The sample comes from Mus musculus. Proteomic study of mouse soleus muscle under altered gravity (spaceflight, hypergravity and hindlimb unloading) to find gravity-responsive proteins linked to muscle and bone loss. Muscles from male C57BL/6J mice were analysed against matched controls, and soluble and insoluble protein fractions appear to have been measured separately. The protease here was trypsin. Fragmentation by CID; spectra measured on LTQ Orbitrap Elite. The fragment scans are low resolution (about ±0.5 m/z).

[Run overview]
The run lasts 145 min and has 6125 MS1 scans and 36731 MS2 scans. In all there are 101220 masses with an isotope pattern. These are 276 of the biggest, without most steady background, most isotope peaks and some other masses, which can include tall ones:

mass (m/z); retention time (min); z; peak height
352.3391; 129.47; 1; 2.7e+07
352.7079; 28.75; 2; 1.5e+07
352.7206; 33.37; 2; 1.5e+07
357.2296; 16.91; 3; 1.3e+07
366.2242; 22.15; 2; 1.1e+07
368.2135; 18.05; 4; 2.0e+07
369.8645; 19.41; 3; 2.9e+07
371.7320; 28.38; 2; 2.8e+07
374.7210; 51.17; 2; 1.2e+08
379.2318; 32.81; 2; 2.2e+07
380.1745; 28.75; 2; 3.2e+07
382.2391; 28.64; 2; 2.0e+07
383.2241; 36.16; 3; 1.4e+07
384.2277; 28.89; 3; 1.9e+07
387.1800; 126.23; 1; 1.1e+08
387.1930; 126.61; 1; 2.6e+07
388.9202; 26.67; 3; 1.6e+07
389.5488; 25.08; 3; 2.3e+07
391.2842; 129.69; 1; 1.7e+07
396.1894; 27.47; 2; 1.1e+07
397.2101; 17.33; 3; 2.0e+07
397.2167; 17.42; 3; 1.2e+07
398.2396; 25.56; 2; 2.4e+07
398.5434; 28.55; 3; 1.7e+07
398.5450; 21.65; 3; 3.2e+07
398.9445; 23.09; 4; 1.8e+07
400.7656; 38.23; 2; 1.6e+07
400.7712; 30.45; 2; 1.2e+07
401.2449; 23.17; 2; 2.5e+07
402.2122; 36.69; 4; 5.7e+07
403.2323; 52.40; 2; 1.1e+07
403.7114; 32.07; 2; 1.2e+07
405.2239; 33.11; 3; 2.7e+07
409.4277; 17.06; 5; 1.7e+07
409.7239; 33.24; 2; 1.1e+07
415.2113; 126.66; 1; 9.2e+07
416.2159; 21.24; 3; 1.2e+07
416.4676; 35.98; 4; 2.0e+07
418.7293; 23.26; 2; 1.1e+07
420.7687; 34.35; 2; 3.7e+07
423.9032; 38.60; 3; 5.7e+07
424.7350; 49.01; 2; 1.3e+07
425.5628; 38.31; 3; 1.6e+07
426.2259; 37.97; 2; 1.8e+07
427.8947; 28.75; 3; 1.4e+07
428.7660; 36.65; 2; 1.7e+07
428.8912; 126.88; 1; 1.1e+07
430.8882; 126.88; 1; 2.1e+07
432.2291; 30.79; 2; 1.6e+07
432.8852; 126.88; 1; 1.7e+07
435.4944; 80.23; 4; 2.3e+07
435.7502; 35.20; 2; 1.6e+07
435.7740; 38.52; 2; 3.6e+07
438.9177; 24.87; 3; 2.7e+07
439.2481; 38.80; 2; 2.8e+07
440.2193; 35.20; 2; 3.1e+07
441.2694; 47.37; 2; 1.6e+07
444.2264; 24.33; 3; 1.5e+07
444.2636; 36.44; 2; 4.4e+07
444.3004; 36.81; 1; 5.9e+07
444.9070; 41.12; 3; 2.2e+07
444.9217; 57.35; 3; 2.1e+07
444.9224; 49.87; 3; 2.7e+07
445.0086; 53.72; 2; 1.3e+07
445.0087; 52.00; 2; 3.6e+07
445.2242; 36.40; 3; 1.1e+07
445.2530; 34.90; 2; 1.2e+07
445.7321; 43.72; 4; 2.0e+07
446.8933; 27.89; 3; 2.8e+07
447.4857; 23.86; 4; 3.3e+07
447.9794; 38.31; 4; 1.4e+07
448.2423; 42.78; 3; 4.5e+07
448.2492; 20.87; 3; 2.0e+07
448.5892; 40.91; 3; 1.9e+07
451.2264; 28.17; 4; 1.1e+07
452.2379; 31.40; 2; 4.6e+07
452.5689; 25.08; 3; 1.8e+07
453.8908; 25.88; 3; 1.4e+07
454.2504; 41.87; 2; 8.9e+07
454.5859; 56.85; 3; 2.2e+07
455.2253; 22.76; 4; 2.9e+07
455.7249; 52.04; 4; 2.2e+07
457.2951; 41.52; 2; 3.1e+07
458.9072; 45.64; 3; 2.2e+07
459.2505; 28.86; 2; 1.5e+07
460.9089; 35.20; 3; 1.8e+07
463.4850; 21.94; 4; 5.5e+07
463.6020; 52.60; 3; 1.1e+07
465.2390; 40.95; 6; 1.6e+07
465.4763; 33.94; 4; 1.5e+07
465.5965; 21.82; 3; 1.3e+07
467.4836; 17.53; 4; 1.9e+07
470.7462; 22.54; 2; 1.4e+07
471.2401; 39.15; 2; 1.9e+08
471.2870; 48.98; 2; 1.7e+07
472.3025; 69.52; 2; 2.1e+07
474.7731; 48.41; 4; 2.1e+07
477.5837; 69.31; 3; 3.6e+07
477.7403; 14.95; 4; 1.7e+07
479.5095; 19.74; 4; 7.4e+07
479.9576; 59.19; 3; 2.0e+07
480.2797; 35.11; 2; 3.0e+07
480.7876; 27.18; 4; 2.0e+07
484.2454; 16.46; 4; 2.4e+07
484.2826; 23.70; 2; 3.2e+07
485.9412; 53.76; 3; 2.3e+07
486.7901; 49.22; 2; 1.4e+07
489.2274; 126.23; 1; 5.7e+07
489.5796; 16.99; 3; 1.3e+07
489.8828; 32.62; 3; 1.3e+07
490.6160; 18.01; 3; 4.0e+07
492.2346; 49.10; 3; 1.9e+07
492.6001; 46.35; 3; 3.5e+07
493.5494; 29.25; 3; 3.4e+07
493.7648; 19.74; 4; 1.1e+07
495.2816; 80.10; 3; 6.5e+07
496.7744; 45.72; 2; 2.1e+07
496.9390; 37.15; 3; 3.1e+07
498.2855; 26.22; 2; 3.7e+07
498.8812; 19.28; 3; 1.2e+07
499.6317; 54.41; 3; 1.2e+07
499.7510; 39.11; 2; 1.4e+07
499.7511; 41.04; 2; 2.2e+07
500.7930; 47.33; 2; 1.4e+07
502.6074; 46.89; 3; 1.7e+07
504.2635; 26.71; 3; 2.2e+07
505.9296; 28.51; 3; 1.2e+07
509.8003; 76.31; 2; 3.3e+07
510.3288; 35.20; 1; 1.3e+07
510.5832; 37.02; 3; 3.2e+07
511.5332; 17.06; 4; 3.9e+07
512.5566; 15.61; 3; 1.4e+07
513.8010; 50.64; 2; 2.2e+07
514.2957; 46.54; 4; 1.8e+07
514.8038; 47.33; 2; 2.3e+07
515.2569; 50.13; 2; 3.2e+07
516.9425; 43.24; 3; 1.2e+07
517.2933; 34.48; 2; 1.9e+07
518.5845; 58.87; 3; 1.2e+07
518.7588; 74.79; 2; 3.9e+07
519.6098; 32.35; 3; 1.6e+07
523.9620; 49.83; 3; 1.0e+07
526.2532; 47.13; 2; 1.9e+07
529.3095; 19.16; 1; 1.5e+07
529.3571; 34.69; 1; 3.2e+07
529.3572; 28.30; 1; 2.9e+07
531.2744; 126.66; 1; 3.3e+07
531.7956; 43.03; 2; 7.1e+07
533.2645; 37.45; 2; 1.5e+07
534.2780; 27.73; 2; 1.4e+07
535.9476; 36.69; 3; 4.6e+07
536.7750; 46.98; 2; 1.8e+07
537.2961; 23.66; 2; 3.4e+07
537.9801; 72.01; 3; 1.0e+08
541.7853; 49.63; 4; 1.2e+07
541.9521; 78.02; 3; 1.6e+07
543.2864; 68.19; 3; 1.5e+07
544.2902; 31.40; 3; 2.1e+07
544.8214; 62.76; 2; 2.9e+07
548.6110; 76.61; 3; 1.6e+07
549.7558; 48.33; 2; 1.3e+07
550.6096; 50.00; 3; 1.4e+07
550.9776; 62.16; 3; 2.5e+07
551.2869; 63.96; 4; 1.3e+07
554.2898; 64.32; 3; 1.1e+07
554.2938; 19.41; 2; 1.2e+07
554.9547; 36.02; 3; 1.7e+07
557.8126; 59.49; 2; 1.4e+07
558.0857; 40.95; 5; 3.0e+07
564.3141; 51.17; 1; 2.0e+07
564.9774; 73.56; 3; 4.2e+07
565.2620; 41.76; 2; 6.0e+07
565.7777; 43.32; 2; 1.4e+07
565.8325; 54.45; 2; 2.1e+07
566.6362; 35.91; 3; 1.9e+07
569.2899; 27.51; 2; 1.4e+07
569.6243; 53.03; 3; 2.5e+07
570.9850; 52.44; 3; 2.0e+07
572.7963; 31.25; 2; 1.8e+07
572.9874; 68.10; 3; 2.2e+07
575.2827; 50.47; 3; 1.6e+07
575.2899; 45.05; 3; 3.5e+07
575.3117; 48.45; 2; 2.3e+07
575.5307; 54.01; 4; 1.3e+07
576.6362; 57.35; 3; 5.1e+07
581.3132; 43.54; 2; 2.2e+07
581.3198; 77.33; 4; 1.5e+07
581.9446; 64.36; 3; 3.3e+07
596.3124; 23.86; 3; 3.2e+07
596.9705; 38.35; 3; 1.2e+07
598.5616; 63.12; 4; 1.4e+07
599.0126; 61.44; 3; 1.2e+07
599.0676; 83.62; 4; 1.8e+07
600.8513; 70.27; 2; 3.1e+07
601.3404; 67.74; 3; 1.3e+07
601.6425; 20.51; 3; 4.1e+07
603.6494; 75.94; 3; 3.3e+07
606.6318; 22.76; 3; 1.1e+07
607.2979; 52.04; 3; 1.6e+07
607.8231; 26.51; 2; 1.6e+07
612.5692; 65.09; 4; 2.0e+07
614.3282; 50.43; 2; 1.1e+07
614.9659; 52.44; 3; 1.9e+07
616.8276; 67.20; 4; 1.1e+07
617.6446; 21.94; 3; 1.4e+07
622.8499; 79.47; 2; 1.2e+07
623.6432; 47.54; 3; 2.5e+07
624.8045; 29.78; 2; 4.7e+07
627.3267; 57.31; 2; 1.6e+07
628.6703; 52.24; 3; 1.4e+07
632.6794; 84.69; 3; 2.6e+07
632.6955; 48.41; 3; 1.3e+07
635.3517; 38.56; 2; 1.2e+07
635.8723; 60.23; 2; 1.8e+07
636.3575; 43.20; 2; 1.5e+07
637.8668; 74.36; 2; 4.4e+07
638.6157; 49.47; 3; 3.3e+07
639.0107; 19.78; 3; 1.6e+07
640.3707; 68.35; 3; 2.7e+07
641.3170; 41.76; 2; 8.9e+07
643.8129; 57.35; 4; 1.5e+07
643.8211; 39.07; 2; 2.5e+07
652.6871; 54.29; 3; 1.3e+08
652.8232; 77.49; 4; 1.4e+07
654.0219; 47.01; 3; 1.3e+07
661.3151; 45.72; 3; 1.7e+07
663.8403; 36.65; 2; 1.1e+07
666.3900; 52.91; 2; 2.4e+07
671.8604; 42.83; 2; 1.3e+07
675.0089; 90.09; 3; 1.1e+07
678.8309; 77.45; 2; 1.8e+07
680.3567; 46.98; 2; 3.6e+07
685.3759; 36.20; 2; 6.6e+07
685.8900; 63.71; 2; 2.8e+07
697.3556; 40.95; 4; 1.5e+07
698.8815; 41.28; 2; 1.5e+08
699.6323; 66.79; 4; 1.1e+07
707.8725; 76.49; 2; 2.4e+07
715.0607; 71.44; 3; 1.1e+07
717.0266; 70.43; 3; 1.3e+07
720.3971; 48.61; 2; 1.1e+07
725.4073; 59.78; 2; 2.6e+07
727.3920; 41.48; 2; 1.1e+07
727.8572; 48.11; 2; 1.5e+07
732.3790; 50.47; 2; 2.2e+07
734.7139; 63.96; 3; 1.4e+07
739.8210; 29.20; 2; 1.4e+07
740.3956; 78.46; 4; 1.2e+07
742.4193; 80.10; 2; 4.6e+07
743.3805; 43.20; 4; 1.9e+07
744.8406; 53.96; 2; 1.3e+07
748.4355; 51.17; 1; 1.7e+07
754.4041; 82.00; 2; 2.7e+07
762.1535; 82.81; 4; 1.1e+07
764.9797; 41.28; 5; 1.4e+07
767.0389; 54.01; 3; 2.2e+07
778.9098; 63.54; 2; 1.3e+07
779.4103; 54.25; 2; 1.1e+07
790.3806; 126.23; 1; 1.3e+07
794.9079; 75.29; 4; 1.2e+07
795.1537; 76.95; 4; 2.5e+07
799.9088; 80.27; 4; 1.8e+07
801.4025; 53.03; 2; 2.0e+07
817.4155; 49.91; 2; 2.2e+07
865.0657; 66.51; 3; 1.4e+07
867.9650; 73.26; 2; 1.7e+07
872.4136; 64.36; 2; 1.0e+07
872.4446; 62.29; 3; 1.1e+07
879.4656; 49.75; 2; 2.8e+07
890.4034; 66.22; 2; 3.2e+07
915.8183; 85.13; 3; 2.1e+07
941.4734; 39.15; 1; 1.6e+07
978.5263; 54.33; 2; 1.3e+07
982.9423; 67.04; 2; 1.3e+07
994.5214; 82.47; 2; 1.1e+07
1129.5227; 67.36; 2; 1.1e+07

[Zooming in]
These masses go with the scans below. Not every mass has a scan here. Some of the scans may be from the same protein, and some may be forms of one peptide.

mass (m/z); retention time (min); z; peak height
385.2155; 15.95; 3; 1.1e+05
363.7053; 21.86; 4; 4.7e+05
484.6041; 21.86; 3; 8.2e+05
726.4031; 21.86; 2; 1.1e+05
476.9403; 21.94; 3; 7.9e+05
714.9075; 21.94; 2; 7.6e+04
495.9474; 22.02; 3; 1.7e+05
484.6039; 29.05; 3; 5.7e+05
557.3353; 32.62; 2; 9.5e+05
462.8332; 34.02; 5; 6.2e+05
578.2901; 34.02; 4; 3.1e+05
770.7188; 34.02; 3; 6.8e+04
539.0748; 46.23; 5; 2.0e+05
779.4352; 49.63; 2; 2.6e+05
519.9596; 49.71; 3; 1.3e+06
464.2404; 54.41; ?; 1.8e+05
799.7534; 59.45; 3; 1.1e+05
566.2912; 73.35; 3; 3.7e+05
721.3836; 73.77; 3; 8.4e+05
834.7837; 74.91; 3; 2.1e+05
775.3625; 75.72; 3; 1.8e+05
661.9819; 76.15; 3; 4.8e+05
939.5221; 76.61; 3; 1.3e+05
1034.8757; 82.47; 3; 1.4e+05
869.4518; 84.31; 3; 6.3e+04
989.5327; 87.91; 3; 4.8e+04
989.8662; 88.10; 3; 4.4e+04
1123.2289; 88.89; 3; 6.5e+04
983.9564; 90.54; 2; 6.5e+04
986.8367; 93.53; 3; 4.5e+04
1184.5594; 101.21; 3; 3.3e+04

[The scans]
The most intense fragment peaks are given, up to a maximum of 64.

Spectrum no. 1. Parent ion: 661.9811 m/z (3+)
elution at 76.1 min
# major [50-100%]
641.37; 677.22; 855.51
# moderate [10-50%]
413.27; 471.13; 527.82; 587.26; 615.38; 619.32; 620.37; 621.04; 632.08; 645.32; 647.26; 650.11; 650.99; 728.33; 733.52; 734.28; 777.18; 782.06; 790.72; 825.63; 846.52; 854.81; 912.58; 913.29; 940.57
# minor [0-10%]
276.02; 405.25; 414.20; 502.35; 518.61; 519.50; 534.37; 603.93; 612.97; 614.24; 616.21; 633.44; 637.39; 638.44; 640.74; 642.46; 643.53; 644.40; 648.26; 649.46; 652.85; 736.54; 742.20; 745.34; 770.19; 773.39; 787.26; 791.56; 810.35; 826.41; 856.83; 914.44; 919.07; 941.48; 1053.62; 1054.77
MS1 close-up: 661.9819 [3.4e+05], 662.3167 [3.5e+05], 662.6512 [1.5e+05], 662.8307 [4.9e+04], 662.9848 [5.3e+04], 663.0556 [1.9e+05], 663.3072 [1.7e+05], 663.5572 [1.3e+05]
First choice: C(cam)DENILWLDYKNIC(cam)K (very strong, 99%)
From: Pyruvate kinase PKM (Pkm, P52480)
Peak annotations: 534.37 [y4] | 825.63 [y6] | 413.27 [y6^2] | 940.57 [y7] | 471.13 [y7^2] | 1053.62 [y8] | 620.37 [y9^2] | 677.22 [y10^2] | 733.52 [y11^2] | 790.72 [y12^2] | 912.58 [y14^2] | 276.02 [b2] | 405.25 [b3] | 745.34 [b6] | 644.40 [y5-18] | 502.35 [b4-17] | 614.24 [b5-18] | 615.38 [b5-17] | 728.33 [b6-17] | 652.85 [b10-18^2] | 616.21 [b5-17 13C] | 941.48 [y7 13C]

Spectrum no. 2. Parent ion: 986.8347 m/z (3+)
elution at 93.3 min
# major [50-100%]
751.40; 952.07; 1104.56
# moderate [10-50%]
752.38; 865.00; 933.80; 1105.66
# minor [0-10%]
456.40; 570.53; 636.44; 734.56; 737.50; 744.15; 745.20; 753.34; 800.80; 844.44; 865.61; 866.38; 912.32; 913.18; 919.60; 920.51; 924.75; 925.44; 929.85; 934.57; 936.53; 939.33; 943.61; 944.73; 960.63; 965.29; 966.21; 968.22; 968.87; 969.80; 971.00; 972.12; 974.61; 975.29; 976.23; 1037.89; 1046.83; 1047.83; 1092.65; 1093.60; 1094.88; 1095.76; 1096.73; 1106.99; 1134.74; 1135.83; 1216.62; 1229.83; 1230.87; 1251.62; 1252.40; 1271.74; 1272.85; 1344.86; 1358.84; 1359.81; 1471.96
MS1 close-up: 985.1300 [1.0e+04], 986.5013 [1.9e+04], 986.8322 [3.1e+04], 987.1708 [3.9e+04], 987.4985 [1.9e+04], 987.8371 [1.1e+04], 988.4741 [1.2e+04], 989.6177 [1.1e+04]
First choice: IRADAYFSPIHSQ(deam)LEHLLDPSSFTGR (weak, 50%); else IRADAYFSPIHSQLEHLLDPSSFTGR selected as M+1 (weak, 40%)
From: Adenylosuccinate lyase (Adsl, P54822)
Peak annotations for the first candidate: 751.40 [y7] | 866.38 [y8] | 1092.65 [y10] | 1229.83 [y11] | 1471.96 [y13] | 844.44 [y15^2] | 913.18 [y16^2] | 969.80 [y17^2] | 1252.40 [y22^2] | 456.40 [b4] | 1134.74 [b10] | 1271.74 [b11] | 865.61 [b15^2] | 933.80 [b16^2] | 1046.83 [b18^2] | 1104.56 [b19^2] | 1095.76 [b19-18^2] | 943.61 [y25-18^3 or y25-17^3] | 752.38 [y7 13C] | 1135.83 [b10 13C] | 1230.87 [y11 13C] | 1272.85 [b11 13C]

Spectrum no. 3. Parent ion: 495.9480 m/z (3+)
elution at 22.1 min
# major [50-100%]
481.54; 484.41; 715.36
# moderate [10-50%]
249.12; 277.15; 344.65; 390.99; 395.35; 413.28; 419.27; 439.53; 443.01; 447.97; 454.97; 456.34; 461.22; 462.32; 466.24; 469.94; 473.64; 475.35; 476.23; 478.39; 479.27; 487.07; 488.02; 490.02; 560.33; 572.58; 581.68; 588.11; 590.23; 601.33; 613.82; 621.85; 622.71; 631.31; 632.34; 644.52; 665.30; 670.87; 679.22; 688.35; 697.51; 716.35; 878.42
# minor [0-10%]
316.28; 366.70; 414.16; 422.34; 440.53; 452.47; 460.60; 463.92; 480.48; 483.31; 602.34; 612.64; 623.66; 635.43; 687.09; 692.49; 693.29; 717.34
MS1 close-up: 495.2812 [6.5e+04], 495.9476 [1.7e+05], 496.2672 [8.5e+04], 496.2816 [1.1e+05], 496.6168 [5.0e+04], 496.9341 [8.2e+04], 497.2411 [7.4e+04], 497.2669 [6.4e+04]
First choice: TPIKDAATGAVK(cam)EK (weak, 50%); else TPIKDAATGAVKE(cam)K (very weak, 20%)
From: Very long-chain specific acyl-CoA dehydrogenase, mitochondrial (Acadvl, P50544), if the peptide is right
Peak annotations for the first candidate: 461.22 [y3] | 560.33 [y4] | 631.31 [y5] | 316.28 [y5^2] | 688.35 [y6] | 395.35 [y7^2] | 466.24 [y9^2] | 588.11 [y11^2] | 644.52 [y12^2] | 462.32 [y13^3] | 697.51 [b7] | 463.92 [b10^2] | 635.43 [y12-18^2]

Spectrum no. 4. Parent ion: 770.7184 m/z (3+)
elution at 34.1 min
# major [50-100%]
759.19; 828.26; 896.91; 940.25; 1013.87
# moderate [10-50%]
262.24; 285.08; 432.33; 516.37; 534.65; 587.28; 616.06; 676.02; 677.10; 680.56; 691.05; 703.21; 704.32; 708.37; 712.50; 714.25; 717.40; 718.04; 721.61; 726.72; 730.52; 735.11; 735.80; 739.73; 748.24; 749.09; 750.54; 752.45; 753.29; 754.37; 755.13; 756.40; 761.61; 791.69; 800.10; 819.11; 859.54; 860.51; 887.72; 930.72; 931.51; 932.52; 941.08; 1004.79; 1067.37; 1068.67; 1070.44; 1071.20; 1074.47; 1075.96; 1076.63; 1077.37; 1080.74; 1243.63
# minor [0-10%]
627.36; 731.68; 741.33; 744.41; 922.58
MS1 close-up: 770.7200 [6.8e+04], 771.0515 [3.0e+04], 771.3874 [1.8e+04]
First choice: (cam)-LNFSHGTHEYHAETIKNVR (strong, 85%)
From: Pyruvate kinase PKM (Pkm, P52480)
Peak annotations: 516.37 [y4] | 730.52 [y6] | 859.54 [y7] | 930.72 [y8] | 534.65 [y9^2] | 616.06 [y10^2] | 680.56 [y11^2] | 749.09 [y12^2] | 828.26 [y14^2] | 896.91 [y15^2] | 940.25 [y16^2] | 627.36 [y16^3] | 1013.87 [y17^2] | 285.08 [b2] | 432.33 [b3] | 1080.74 [b9] | 1243.63 [b10] | 691.05 [b11^2] | 726.72 [b12^2] | 1068.67 [b18^2] | 712.50 [y6-18] | 731.68 [y6 13C] | 860.51 [y7 13C]

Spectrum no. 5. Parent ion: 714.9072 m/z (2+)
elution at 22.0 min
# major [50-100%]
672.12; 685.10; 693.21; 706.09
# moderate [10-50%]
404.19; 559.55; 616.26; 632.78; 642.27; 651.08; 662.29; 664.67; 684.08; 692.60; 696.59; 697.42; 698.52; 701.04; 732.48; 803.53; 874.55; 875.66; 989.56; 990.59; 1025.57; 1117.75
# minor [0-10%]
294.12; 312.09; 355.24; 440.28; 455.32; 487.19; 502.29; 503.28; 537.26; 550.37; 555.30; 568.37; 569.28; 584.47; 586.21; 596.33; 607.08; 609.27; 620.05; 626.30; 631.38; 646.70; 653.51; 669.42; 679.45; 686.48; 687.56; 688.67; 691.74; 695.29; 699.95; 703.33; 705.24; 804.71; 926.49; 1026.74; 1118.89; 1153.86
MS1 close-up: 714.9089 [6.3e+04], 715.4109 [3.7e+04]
First choice: TPIKDAATGAVKEK (very strong, 99%)
From: Very long-chain specific acyl-CoA dehydrogenase, mitochondrial (Acadvl, P50544)
Peak annotations: 404.19 [y3] | 503.28 [y4] | 631.38 [y6] | 732.48 [y7] | 803.53 [y8] | 874.55 [y9] | 989.56 [y10] | 1117.75 [y11] | 559.55 [y11^2] | 664.67 [y13^2] | 312.09 [b3] | 440.28 [b4] | 555.30 [b5] | 626.30 [b6] | 697.42 [b7] | 926.49 [b10] | 1025.57 [b11] | 537.26 [b5-18] | 609.27 [b6-17] | 679.45 [b7-18] | 669.42 [a7] | 706.09 [parent-18^2] | 698.52 [b7 13C] | 804.71 [y8 13C] | 875.66 [y9 13C] | 990.59 [y10 13C] | 1026.74 [b11 13C] | 1118.89 [y11 13C]

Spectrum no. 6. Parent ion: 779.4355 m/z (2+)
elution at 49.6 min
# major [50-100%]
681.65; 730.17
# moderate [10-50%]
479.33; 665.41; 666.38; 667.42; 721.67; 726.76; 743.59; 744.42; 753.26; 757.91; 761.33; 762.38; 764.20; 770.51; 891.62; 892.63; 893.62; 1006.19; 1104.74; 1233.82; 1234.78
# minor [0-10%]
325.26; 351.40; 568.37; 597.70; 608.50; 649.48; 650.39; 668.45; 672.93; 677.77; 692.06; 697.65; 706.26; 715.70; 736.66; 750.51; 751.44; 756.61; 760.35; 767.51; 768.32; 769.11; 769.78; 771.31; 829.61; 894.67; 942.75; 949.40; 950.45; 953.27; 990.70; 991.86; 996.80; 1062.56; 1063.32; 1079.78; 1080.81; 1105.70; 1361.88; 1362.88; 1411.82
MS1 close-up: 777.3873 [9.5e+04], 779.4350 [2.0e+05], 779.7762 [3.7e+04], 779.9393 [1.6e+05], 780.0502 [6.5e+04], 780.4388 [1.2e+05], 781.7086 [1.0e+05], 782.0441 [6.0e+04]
First choice: VPKENVLIGEGAGFK (very strong, 99%)
From: Medium-chain specific acyl-CoA dehydrogenase, mitochondrial (Acadm, P45952)
Peak annotations: 351.40 [y3] | 479.33 [y5] | 665.41 [y7] | 891.62 [y9] | 990.70 [y10] | 1104.74 [y11] | 1233.82 [y12] | 1361.88 [y13] | 681.65 [y13^2] | 730.17 [y14^2] | 325.26 [b3] | 568.37 [b5] | 667.42 [b6] | 893.62 [b8] | 1079.78 [b10] | 1411.82 [b14] | 649.48 [b6-18] | 650.39 [b6-17] | 1062.56 [b10-17] | 770.51 [parent-18^2] | 666.38 [y7 13C] | 668.45 [b6 13C] | 892.63 [y9 13C] | 894.67 [b8 13C] | 991.86 [y10 13C] | 1080.81 [b10 13C] | 1105.70 [y11 13C] | 1234.78 [y12 13C] | 1362.88 [y13 13C]

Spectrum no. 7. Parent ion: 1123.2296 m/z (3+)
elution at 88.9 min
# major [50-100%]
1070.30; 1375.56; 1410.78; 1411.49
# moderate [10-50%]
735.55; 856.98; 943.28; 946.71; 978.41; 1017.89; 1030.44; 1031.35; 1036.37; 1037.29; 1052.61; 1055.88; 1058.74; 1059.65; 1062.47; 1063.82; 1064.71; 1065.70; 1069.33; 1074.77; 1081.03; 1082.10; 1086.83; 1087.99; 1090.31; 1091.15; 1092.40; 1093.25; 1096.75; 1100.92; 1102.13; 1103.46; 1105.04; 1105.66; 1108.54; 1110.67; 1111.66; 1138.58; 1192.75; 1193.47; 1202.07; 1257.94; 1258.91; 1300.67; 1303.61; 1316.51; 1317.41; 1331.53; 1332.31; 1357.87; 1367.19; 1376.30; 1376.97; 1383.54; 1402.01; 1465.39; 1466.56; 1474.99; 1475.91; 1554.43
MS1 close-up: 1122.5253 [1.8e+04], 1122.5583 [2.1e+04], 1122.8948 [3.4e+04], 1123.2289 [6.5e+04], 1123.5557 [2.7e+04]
First choice: GTTGTQASFLQLFEGDHQKVEQLDKMVTEK selected as M+2 (moderate, 70%); else GTTGTQASFLQ(deam)LFEGDHQKVEQLDKMVTEK selected as M+1 (very weak, 15%)
From: Adenylosuccinate lyase (Adsl, P54822)
Peak annotations for the first candidate: 735.55 [y6] | 856.98 [y14^2] | 943.28 [y16^2] | 1081.03 [y18^2] | 1331.53 [y22^2] | 1375.56 [y23^2] | 1410.78 [y24^2] | 1474.99 [y25^2] | 1036.37 [y27^3] | 1070.30 [y28^3] | 1092.40 [b11] | 1258.91 [b23^2] | 1316.51 [b24^2] | 1202.07 [b22^2 or y20^2] | 1093.25 [b11 13C]

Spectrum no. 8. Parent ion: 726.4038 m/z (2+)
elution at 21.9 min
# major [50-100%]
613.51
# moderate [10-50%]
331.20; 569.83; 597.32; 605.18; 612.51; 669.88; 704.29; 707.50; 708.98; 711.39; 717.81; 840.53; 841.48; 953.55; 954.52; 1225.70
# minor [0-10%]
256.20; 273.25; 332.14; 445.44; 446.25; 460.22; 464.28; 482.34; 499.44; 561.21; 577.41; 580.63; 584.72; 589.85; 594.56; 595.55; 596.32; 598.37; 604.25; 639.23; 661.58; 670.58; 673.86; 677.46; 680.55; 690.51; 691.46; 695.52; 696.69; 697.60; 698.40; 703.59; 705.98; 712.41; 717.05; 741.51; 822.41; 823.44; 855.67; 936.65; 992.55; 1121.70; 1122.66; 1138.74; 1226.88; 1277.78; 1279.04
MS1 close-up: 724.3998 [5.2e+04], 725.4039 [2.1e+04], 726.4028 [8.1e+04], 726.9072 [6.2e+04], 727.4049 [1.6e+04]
First choice: IISK(cam)IENHEGVR (strong, 90%)
From: Pyruvate kinase PKM (Pkm, P52480)
Peak annotations: 331.20 [y3] | 460.22 [y4] | 597.32 [y5] | 711.39 [y6] | 840.53 [y7] | 953.55 [y8] | 1138.74 [y9] | 569.83 [y9^2] | 1225.70 [y10] | 613.51 [y10^2] | 669.88 [y11^2] | 499.44 [b4] | 612.51 [b5] | 741.51 [b6] | 855.67 [b7] | 992.55 [b8] | 1277.78 [b11] | 256.20 [y2-18] | 822.41 [y7-18] | 482.34 [b4-17] | 594.56 [b5-18] | 595.55 [b5-17] | 717.81 [parent-18^2] | 598.37 [y5 13C] | 712.41 [y6 13C] | 841.48 [y7 13C] | 954.52 [y8 13C] | 1226.88 [y10 13C]

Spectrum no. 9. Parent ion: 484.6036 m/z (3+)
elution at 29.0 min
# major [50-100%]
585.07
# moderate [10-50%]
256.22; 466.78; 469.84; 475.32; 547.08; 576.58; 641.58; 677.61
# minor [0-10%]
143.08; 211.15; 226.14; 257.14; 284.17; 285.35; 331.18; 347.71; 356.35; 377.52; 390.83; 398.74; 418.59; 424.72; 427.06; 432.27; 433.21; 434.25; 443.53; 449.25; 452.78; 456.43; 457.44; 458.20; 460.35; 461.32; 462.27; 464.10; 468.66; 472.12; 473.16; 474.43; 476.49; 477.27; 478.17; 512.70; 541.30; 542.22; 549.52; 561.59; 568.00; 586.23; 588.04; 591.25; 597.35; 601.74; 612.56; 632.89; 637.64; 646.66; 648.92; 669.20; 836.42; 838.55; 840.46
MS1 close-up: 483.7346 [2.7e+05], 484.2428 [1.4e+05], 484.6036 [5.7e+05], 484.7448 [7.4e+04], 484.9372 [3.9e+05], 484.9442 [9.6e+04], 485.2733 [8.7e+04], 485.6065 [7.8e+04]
First choice: (cam)-IISKIENHEGVR (moderate, 80%)
From: Pyruvate kinase PKM (Pkm, P52480), if the peptide is right
Peak annotations: 331.18 [y3] | 460.35 [y4] | 356.35 [y6^2] | 541.30 [y9^2] | 585.07 [y10^2] | 641.58 [y11^2] | 284.17 [b2] | 143.08 [a1] | 256.22 [a2 or y2-18]

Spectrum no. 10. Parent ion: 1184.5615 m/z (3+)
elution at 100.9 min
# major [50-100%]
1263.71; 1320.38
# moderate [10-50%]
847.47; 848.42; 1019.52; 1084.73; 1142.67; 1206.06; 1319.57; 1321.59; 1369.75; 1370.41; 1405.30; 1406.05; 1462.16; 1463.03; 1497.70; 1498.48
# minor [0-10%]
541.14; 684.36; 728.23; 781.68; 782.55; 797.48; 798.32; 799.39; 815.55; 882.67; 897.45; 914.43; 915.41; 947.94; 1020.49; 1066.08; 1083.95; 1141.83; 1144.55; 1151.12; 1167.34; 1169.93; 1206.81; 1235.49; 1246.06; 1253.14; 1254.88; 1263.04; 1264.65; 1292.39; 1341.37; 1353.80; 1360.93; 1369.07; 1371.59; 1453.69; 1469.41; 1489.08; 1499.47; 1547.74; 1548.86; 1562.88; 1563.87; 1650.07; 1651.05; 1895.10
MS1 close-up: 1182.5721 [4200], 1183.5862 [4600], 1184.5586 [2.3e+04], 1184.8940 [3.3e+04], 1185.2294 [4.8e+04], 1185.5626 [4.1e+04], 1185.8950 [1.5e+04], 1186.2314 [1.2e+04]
First choice: AEGSDVANAVLDGADC(cam)IMLSGETAK(cam)GDYPLEAVR (very weak, 25%); else AEGSDVANAVLDGADC(cam)IMLSGETAKGD(cam)YPLEAVR (very weak, 5%); else AEGSDVANAVLDGADC(cam)IMLSGE(cam)TAKGDYPLEAVR (very weak, 5%)
From: Pyruvate kinase PKM (Pkm, P52480), if the peptide is right
Peak annotations for the first candidate: 684.36 [y6] | 847.47 [y7] | 1019.52 [y9] | 1562.88 [y14] | 947.94 [y17^2] | 1083.95 [y19^2] | 1141.83 [y20^2] | 1206.06 [y22^2] | 1263.04 [y23^2] | 1319.57 [y24^2] | 1369.07 [y25^2] | 1462.16 [y27^2] | 1497.70 [y28^2] | 815.55 [b9] | 914.43 [b10] | 1142.67 [b12] | 541.14 [b6-18] | 797.48 [b9-18] | 897.45 [b10-17] | 848.42 [y7 13C] | 915.41 [b10 13C] | 1020.49 [y9 13C]

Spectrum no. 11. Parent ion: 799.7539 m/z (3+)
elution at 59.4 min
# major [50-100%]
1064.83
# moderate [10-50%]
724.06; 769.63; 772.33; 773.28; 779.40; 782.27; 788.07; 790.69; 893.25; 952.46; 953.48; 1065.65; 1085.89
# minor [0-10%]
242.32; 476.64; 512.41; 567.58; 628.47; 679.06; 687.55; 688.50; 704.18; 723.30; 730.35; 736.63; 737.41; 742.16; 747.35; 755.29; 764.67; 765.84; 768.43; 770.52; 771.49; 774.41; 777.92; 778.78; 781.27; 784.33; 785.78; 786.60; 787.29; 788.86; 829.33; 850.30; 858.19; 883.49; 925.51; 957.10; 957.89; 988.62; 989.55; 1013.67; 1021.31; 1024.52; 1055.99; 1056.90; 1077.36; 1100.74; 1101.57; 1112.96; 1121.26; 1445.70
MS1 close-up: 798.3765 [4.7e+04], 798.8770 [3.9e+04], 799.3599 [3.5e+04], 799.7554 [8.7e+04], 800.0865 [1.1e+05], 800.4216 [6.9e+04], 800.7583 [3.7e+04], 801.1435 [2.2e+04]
First choice: (cam)-VLSQQAAAVVKQEGGDNDLIER (very weak, 35%)
From: Adenylosuccinate lyase (Adsl, P54822), if the peptide is right
Peak annotations: 988.62 [y9] | 687.55 [y12^2] | 893.25 [y17^2] | 957.10 [y18^2] | 1021.31 [y19^2] | 1064.83 [y20^2] | 1121.26 [y21^2] | 755.29 [b7] | 925.51 [b9] | 1024.52 [b10] | 512.41 [y4-18] | 242.32 [a2] | 1055.99 [y20-17^2 or y20-18^2] | 989.55 [y9 13C]

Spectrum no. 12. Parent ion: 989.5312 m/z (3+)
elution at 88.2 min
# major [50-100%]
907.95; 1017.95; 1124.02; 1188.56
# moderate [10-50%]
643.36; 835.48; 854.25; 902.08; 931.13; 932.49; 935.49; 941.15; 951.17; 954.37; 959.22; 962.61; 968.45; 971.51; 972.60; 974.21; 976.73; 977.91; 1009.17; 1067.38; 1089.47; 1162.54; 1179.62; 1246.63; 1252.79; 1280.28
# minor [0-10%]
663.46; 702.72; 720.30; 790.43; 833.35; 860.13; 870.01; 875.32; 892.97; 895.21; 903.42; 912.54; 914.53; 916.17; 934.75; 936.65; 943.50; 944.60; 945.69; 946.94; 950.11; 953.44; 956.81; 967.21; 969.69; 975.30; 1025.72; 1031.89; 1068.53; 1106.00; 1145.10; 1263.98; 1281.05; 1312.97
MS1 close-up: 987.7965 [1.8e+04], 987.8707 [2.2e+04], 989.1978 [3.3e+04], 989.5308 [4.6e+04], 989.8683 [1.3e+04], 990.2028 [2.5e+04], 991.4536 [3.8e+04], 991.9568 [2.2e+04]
First choice: DFAEKELVPIAAQ(deam)LDREHLFPTAQVK (weak, 50%); else DFAEKELVPIAAQLDREHLFPTAQVK selected as M+1 (weak, 40%)
From: Short-chain specific acyl-CoA dehydrogenase, mitochondrial (Acads, Q07417)
Peak annotations for the first candidate: 643.36 [y6] | 790.43 [y7] | 903.42 [y8] | 663.46 [y11^2] | 1017.95 [y18^2] | 1067.38 [y19^2] | 1124.02 [y20^2] | 1188.56 [y21^2] | 1252.79 [y22^2] | 951.17 [y25^3] | 720.30 [b6] | 833.35 [b7] | 932.49 [b8] | 1089.47 [b19^2] | 1162.54 [b20^2] | 907.95 [b24^3] | 941.15 [b25^3] | 1009.17 [y18-18^2] | 914.53 [b8-18]

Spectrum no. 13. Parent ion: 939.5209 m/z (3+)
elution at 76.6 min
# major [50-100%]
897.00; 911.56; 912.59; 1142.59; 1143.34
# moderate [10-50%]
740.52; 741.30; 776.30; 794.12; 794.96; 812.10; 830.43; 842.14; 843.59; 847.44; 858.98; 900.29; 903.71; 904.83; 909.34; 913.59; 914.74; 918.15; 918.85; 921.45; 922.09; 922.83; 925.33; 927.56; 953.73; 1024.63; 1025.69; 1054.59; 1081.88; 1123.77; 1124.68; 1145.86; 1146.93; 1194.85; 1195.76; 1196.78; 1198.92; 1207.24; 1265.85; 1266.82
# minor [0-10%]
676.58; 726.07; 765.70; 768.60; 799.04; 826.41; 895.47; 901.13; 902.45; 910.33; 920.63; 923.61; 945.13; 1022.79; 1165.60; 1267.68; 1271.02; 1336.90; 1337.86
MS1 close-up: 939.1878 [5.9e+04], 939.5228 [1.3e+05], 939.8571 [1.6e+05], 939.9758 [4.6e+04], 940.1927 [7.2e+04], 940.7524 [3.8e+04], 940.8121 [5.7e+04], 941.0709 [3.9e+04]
First choice: IEAIVKNYPEGHQ(deam)AAAVLPVLDLAQR (moderate, 70%); else IEAIVKN(deam)YPEGHQAAAVLPVLDLAQR (very weak, 10%)
From: NADH dehydrogenase [ubiquinone] flavoprotein 2, mitochondrial (Ndufv2, Q9D6J6), if the peptide is right
Peak annotations for the first candidate: 911.56 [y8] | 1024.63 [y9] | 1123.77 [y10] | 1194.85 [y11] | 1265.85 [y12] | 1336.90 [y13] | 830.43 [y16^2] | 1195.76 [y22^2] | 768.60 [b7] | 676.58 [b12^2] | 812.10 [b15^2] | 847.44 [b16^2] | 897.00 [b17^2] | 953.73 [b18^2] | 1165.60 [b22^2] | 912.59 [y8 13C] | 1025.69 [y9 13C] | 1124.68 [y10 13C] | 1266.82 [y12 13C] | 1337.86 [y13 13C]

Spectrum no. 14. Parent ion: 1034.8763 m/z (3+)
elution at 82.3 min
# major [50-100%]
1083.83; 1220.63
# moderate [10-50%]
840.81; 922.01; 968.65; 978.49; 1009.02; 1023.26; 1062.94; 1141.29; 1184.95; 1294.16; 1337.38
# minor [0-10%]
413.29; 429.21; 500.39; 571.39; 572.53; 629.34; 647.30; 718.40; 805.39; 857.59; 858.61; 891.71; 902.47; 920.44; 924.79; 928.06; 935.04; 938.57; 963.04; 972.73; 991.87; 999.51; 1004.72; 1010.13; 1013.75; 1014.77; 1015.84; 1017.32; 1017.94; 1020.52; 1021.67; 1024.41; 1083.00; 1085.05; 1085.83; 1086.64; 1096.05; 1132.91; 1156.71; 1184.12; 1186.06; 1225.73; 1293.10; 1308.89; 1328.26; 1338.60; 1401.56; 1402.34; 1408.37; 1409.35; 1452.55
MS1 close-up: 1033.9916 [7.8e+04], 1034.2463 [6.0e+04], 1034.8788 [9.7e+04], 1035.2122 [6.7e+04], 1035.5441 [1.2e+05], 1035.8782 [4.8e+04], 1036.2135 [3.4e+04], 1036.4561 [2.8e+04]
First choice: EATESFASDPILYRPVAVALDTK(cam)GPEIR (very weak, 30%); else EATESFASDPILYRPVAVALDTKGPE(cam)IR (very weak, 10%)
From: Pyruvate kinase PKM (Pkm, P52480), if the peptide is right
Peak annotations for the first candidate: 571.39 [y5] | 857.59 [y7] | 972.73 [y8] | 1156.71 [y10] | 922.01 [y16^2] | 978.49 [y17^2] | 1401.56 [y25^2] | 968.65 [y26^3] | 938.57 [b9] | 924.79 [b17^2] | 1408.37 [b26^2] | 1308.89 [y12-18] | 413.29 [b4-18] | 647.30 [b6-18] | 718.40 [b7-18] | 805.39 [b8-18] | 920.44 [b9-18] | 858.61 [y7 13C]

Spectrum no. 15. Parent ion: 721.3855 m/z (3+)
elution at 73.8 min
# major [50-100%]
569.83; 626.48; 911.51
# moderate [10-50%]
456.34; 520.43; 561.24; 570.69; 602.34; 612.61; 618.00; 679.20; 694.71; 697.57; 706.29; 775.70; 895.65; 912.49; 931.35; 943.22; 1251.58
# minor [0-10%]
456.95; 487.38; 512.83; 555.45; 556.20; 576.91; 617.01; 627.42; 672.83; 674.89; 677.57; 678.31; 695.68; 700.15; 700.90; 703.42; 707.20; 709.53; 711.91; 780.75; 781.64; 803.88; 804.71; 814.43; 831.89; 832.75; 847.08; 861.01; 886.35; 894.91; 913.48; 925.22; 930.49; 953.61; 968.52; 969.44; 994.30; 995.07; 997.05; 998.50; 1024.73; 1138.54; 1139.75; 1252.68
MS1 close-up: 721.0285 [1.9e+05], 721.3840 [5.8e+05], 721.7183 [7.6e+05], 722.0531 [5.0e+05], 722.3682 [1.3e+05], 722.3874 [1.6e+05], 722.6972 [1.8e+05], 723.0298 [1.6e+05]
First choice: NYPEGHQAAAVLPVLDLAQR (very strong, 99%)
From: NADH dehydrogenase [ubiquinone] flavoprotein 2, mitochondrial (Ndufv2, Q9D6J6)
Peak annotations: 487.38 [y4] | 602.34 [y5] | 814.43 [y7] | 911.51 [y8] | 456.34 [y8^2] | 512.83 [y9^2] | 943.22 [y18^2] | 561.24 [b5] | 968.52 [b9] | 520.43 [b10^2] | 1138.54 [b11] | 569.83 [b11^2] | 1251.58 [b12] | 626.48 [b12^2] | 674.89 [b13^2] | 930.49 [b18^2] | 912.49 [y8 13C] | 969.44 [b9 13C] | 1252.68 [b12 13C]

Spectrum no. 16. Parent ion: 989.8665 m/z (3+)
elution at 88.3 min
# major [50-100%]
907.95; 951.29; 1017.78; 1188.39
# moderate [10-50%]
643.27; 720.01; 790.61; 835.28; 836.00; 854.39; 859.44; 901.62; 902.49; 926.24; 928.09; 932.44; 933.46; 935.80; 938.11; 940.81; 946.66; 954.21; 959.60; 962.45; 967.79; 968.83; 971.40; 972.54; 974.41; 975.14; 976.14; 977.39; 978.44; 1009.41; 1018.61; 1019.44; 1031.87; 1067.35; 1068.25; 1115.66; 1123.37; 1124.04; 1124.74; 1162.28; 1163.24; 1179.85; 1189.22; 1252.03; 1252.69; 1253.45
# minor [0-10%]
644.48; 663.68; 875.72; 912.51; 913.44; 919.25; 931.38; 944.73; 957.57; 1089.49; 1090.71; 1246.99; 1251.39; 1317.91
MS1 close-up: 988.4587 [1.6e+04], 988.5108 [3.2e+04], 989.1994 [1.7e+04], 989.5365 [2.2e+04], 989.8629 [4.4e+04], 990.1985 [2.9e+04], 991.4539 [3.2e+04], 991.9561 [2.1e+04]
First choice: DFAEKELVPIAAQLDREHLFPTAQVK selected as M+2 (strong, 90%)
From: Short-chain specific acyl-CoA dehydrogenase, mitochondrial (Acads, Q07417)
Peak annotations: 790.61 [y7] | 912.51 [y16^2] | 968.83 [y17^2] | 1017.78 [y18^2] | 1067.35 [y19^2] | 1124.04 [y20^2] | 1188.39 [y21^2] | 951.29 [y25^3] | 932.44 [b8] | 1162.28 [b20^2]

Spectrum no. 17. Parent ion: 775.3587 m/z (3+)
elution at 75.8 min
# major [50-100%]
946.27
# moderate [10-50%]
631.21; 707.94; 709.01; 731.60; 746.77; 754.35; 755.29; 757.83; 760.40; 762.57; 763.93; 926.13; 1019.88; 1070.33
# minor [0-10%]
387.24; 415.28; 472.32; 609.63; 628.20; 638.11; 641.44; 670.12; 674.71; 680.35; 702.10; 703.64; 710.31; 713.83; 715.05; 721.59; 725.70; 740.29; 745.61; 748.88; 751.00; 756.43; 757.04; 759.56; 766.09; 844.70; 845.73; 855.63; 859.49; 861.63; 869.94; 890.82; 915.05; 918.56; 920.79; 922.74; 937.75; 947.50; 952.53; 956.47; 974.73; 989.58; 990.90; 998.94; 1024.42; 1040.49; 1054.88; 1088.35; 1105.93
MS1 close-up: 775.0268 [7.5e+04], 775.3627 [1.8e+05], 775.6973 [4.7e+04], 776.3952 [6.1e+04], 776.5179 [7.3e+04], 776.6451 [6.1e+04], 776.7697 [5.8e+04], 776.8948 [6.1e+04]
First choice: unknown

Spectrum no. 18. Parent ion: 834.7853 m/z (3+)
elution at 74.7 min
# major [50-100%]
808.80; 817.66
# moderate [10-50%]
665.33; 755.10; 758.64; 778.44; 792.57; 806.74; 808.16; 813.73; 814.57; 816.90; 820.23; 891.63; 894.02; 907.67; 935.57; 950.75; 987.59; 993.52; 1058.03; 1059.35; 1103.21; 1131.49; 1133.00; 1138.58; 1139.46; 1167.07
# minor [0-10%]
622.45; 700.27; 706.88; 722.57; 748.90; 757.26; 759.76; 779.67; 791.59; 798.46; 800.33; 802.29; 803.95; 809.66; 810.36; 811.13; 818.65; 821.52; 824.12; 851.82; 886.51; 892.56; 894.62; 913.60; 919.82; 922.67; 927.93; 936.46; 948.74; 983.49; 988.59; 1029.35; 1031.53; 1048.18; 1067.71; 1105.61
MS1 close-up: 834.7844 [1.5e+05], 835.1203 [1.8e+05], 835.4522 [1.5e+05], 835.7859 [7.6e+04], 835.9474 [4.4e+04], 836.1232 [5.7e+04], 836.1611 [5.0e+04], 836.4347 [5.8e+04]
First choice: GIAFEDVRVPK(cam)ENVLIGEGAGFK (weak, 50%); else GIAFEDVRVPKE(cam)NVLIGEGAGFK (very weak, 20%)
From: Medium-chain specific acyl-CoA dehydrogenase, mitochondrial (Acadm, P45952), if the peptide is right
Peak annotations for the first candidate: 665.33 [y7] | 778.44 [y8] | 891.63 [y9] | 758.64 [y14^2] | 808.16 [y15^2] | 935.57 [y17^2] | 993.52 [y18^2] | 1058.03 [y19^2] | 1131.49 [y20^2] | 1167.07 [y21^2] | 987.59 [b9] | 757.26 [b13^2] | 806.74 [b14^2] | 892.56 [y9 13C] | 988.59 [b9 13C]

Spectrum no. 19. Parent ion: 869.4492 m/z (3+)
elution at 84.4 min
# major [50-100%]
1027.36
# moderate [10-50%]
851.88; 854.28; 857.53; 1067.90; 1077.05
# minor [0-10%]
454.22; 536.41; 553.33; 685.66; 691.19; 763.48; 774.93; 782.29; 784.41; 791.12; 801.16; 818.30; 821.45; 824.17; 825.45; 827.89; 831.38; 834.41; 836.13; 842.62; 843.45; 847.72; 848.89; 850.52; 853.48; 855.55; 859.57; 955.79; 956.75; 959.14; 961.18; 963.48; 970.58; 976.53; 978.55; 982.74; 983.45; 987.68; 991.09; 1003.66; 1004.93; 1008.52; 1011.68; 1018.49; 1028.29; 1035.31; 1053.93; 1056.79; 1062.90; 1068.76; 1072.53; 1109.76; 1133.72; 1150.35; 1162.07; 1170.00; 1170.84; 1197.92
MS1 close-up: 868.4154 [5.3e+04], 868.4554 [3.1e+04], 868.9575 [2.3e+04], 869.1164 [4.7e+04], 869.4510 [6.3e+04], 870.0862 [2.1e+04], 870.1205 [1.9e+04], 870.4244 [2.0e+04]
First choice: NPELVPQN(deam)YISDSPAQSIVQHLR (very weak, 30%); else NPELVPQNYISDSPAQSIVQ(deam)HLR (very weak, 25%); else NPELVPQ(deam)NYISDSPAQSIVQHLR (very weak, 10%); else NPELVPQNYISDSPAQSIVQHLR selected as M+1 (very weak, 5%)
From: von Willebrand factor A domain-containing protein 8 (Vwa8, Q8CC88), if the peptide is right
Peak annotations for the first candidate: 857.53 [y15^2] | 1077.05 [y19^2] | 454.22 [b4] | 1027.36 [y18^2 or b19^2]

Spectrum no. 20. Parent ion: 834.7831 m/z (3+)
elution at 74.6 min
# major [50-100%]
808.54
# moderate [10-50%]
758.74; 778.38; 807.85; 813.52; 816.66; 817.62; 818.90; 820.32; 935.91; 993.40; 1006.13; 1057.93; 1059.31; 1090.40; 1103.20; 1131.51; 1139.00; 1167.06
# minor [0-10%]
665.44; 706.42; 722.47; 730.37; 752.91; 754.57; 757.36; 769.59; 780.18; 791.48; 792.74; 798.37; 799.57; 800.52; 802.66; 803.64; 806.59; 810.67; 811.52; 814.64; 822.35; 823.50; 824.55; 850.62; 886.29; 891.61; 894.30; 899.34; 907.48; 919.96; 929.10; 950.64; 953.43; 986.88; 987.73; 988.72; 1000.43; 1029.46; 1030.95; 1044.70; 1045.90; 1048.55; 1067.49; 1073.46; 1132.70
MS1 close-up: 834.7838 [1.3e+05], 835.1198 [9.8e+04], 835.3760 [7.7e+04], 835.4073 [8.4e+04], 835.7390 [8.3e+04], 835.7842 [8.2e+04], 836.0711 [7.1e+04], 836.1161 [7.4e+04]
First choice: GIAFEDVRVPK(cam)ENVLIGEGAGFK (weak, 45%); else GIAFEDVRVPKE(cam)NVLIGEGAGFK (very weak, 20%)
From: Medium-chain specific acyl-CoA dehydrogenase, mitochondrial (Acadm, P45952), if the peptide is right
Peak annotations for the first candidate: 665.44 [y7] | 891.61 [y9] | 758.74 [y14^2] | 935.91 [y17^2] | 993.40 [y18^2] | 1057.93 [y19^2] | 1131.51 [y20^2] | 1167.06 [y21^2] | 987.73 [b9] | 806.59 [b14^2] | 778.38 [y8 or y21^3] | 988.72 [b9 13C]

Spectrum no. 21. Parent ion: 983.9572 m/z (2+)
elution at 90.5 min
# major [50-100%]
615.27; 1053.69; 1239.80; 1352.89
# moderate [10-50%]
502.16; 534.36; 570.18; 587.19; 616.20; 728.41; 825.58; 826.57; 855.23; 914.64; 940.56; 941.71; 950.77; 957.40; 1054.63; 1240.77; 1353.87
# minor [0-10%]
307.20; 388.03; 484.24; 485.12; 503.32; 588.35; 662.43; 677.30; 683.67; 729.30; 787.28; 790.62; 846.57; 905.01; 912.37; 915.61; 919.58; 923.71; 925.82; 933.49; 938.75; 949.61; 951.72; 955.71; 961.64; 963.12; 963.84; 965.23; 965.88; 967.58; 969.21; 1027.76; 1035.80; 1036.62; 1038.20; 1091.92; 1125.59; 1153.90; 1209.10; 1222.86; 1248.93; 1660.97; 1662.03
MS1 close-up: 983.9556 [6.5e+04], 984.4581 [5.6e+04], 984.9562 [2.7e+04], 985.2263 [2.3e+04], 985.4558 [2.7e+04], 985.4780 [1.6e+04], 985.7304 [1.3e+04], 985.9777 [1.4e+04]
First choice: no peptide assigned

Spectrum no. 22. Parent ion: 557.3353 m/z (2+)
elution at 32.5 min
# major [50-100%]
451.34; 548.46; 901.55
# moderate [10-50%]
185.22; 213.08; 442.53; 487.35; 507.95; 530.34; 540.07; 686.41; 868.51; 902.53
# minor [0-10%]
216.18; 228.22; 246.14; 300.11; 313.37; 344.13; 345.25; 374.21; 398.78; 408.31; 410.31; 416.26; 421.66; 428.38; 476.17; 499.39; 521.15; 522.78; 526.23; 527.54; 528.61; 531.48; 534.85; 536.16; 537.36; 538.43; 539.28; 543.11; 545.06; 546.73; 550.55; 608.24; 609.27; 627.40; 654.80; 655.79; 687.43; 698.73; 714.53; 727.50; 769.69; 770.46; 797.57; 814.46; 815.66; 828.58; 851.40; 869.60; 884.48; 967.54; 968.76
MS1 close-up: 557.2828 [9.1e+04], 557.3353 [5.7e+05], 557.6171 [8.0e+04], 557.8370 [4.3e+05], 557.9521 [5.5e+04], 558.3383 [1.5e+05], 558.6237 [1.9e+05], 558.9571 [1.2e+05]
First choice: VLSQQAAAVVK (very strong, 99%)
From: Adenylosuccinate lyase (Adsl, P54822)
Peak annotations: 246.14 [y2] | 345.25 [y3] | 416.26 [y4] | 487.35 [y5] | 686.41 [y7] | 814.46 [y8] | 901.55 [y9] | 451.34 [y9^2] | 507.95 [y10^2] | 213.08 [b2] | 300.11 [b3] | 428.38 [b4] | 627.40 [b6] | 868.51 [b9] | 967.54 [b10] | 228.22 [y2-18] | 884.48 [y9-17] | 410.31 [b4-18] | 539.28 [b5-17] | 851.40 [b9-17] | 185.22 [a2] | 548.46 [parent-18^2] | 687.43 [y7 13C] | 815.66 [y8 13C] | 869.60 [b9 13C] | 902.53 [y9 13C]

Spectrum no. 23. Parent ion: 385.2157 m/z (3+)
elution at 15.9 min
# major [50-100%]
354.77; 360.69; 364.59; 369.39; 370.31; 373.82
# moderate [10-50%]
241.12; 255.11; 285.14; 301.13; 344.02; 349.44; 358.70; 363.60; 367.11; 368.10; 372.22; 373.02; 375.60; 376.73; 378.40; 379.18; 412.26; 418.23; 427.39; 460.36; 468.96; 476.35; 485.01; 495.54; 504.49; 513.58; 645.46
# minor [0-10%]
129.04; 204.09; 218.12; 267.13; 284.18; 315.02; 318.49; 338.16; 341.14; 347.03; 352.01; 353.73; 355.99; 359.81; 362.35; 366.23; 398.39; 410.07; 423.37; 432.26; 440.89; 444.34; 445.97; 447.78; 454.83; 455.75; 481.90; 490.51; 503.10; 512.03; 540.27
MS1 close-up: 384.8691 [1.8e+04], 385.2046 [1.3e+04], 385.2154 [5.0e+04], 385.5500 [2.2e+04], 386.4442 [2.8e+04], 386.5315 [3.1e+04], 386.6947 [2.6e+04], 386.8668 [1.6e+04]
First choice: KD(cam)AHSNLLAK (very weak, 25%); else (cam)-KDAHSNLLAK (very weak, 25%); else K(cam)DAHSNLLAK (very weak, 20%)
From: Protein NipSnap homolog 2 (Nipsnap2, O55126), if the peptide is right
Peak annotations for the first candidate: 218.12 [y2] | 444.34 [y4] | 645.46 [y6] | 427.39 [y8^2] | 513.58 [y9^2] | 301.13 [b2] | 372.22 [b3] | 255.11 [b4^2] | 412.26 [b7^2] | 468.96 [b8^2] | 284.18 [b2-17] | 504.49 [b9^2 or y9-18^2]

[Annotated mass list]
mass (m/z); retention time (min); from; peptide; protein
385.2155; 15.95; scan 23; KD(cam)AHSNLLAK (only a guess); Nipsnap2, if the peptide is right
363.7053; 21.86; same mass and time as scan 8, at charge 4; IISK(cam)IENHEGVR; Pkm
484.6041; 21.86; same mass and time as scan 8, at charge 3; IISK(cam)IENHEGVR; Pkm
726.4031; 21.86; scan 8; IISK(cam)IENHEGVR; Pkm
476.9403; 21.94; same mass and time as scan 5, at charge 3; TPIKDAATGAVKEK; Acadvl
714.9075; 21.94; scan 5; TPIKDAATGAVKEK; Acadvl
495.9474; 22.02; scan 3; TPIKDAATGAVK(cam)EK (uncertain); Acadvl, if the peptide is right
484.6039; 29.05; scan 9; (cam)-IISKIENHEGVR (uncertain); Pkm, if the peptide is right
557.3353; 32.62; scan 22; VLSQQAAAVVK; Adsl
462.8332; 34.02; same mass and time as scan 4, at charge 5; (cam)-LNFSHGTHEYHAETIKNVR; Pkm
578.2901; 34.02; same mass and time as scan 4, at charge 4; (cam)-LNFSHGTHEYHAETIKNVR; Pkm
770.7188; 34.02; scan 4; (cam)-LNFSHGTHEYHAETIKNVR; Pkm
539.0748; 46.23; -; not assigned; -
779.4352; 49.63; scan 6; VPKENVLIGEGAGFK; Acadm
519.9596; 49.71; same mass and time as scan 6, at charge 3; VPKENVLIGEGAGFK; Acadm
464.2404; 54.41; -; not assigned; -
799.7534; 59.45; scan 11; (cam)-VLSQQAAAVVKQEGGDNDLIER (only a guess); Adsl, if the peptide is right
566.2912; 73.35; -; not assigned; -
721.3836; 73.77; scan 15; NYPEGHQAAAVLPVLDLAQR; Ndufv2
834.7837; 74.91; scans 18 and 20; GIAFEDVRVPK(cam)ENVLIGEGAGFK (only a guess); Acadm, if the peptide is right
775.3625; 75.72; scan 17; not assigned; -
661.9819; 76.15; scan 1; C(cam)DENILWLDYKNIC(cam)K; Pkm
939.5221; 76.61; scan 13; IEAIVKNYPEGHQ(deam)AAAVLPVLDLAQR (uncertain); Ndufv2, if the peptide is right
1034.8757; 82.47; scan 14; EATESFASDPILYRPVAVALDTK(cam)GPEIR (only a guess); Pkm, if the peptide is right
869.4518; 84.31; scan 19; NPELVPQN(deam)YISDSPAQSIVQHLR (only a guess); Vwa8, if the peptide is right
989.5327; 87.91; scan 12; DFAEKELVPIAAQ(deam)LDREHLFPTAQVK (uncertain); Acads
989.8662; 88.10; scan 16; DFAEKELVPIAAQLDREHLFPTAQVK selected as M+2; Acads
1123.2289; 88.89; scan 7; GTTGTQASFLQLFEGDHQKVEQLDKMVTEK selected as M+2 (uncertain); Adsl
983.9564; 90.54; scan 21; not assigned; -
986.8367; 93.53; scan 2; IRADAYFSPIHSQ(deam)LEHLLDPSSFTGR (uncertain); Adsl
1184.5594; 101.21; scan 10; AEGSDVANAVLDGADC(cam)IMLSGETAK(cam)GDYPLEAVR (only a guess); Pkm, if the peptide is right

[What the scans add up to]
- Scans 1, 4 and 8: 3 peptides of Pyruvate kinase PKM (Pkm, P52480). These scans cover residues 74-92, 152-166 and 267-278 of its 531 residues. Scans 9, 10 and 14 may belong here too.
- Scans 2, 7 and 22: 3 peptides of Adenylosuccinate lyase (Adsl, P54822). These scans cover residues 200-229, 405-415 and 427-452 of its 484 residues. Scan 11 may belong here too.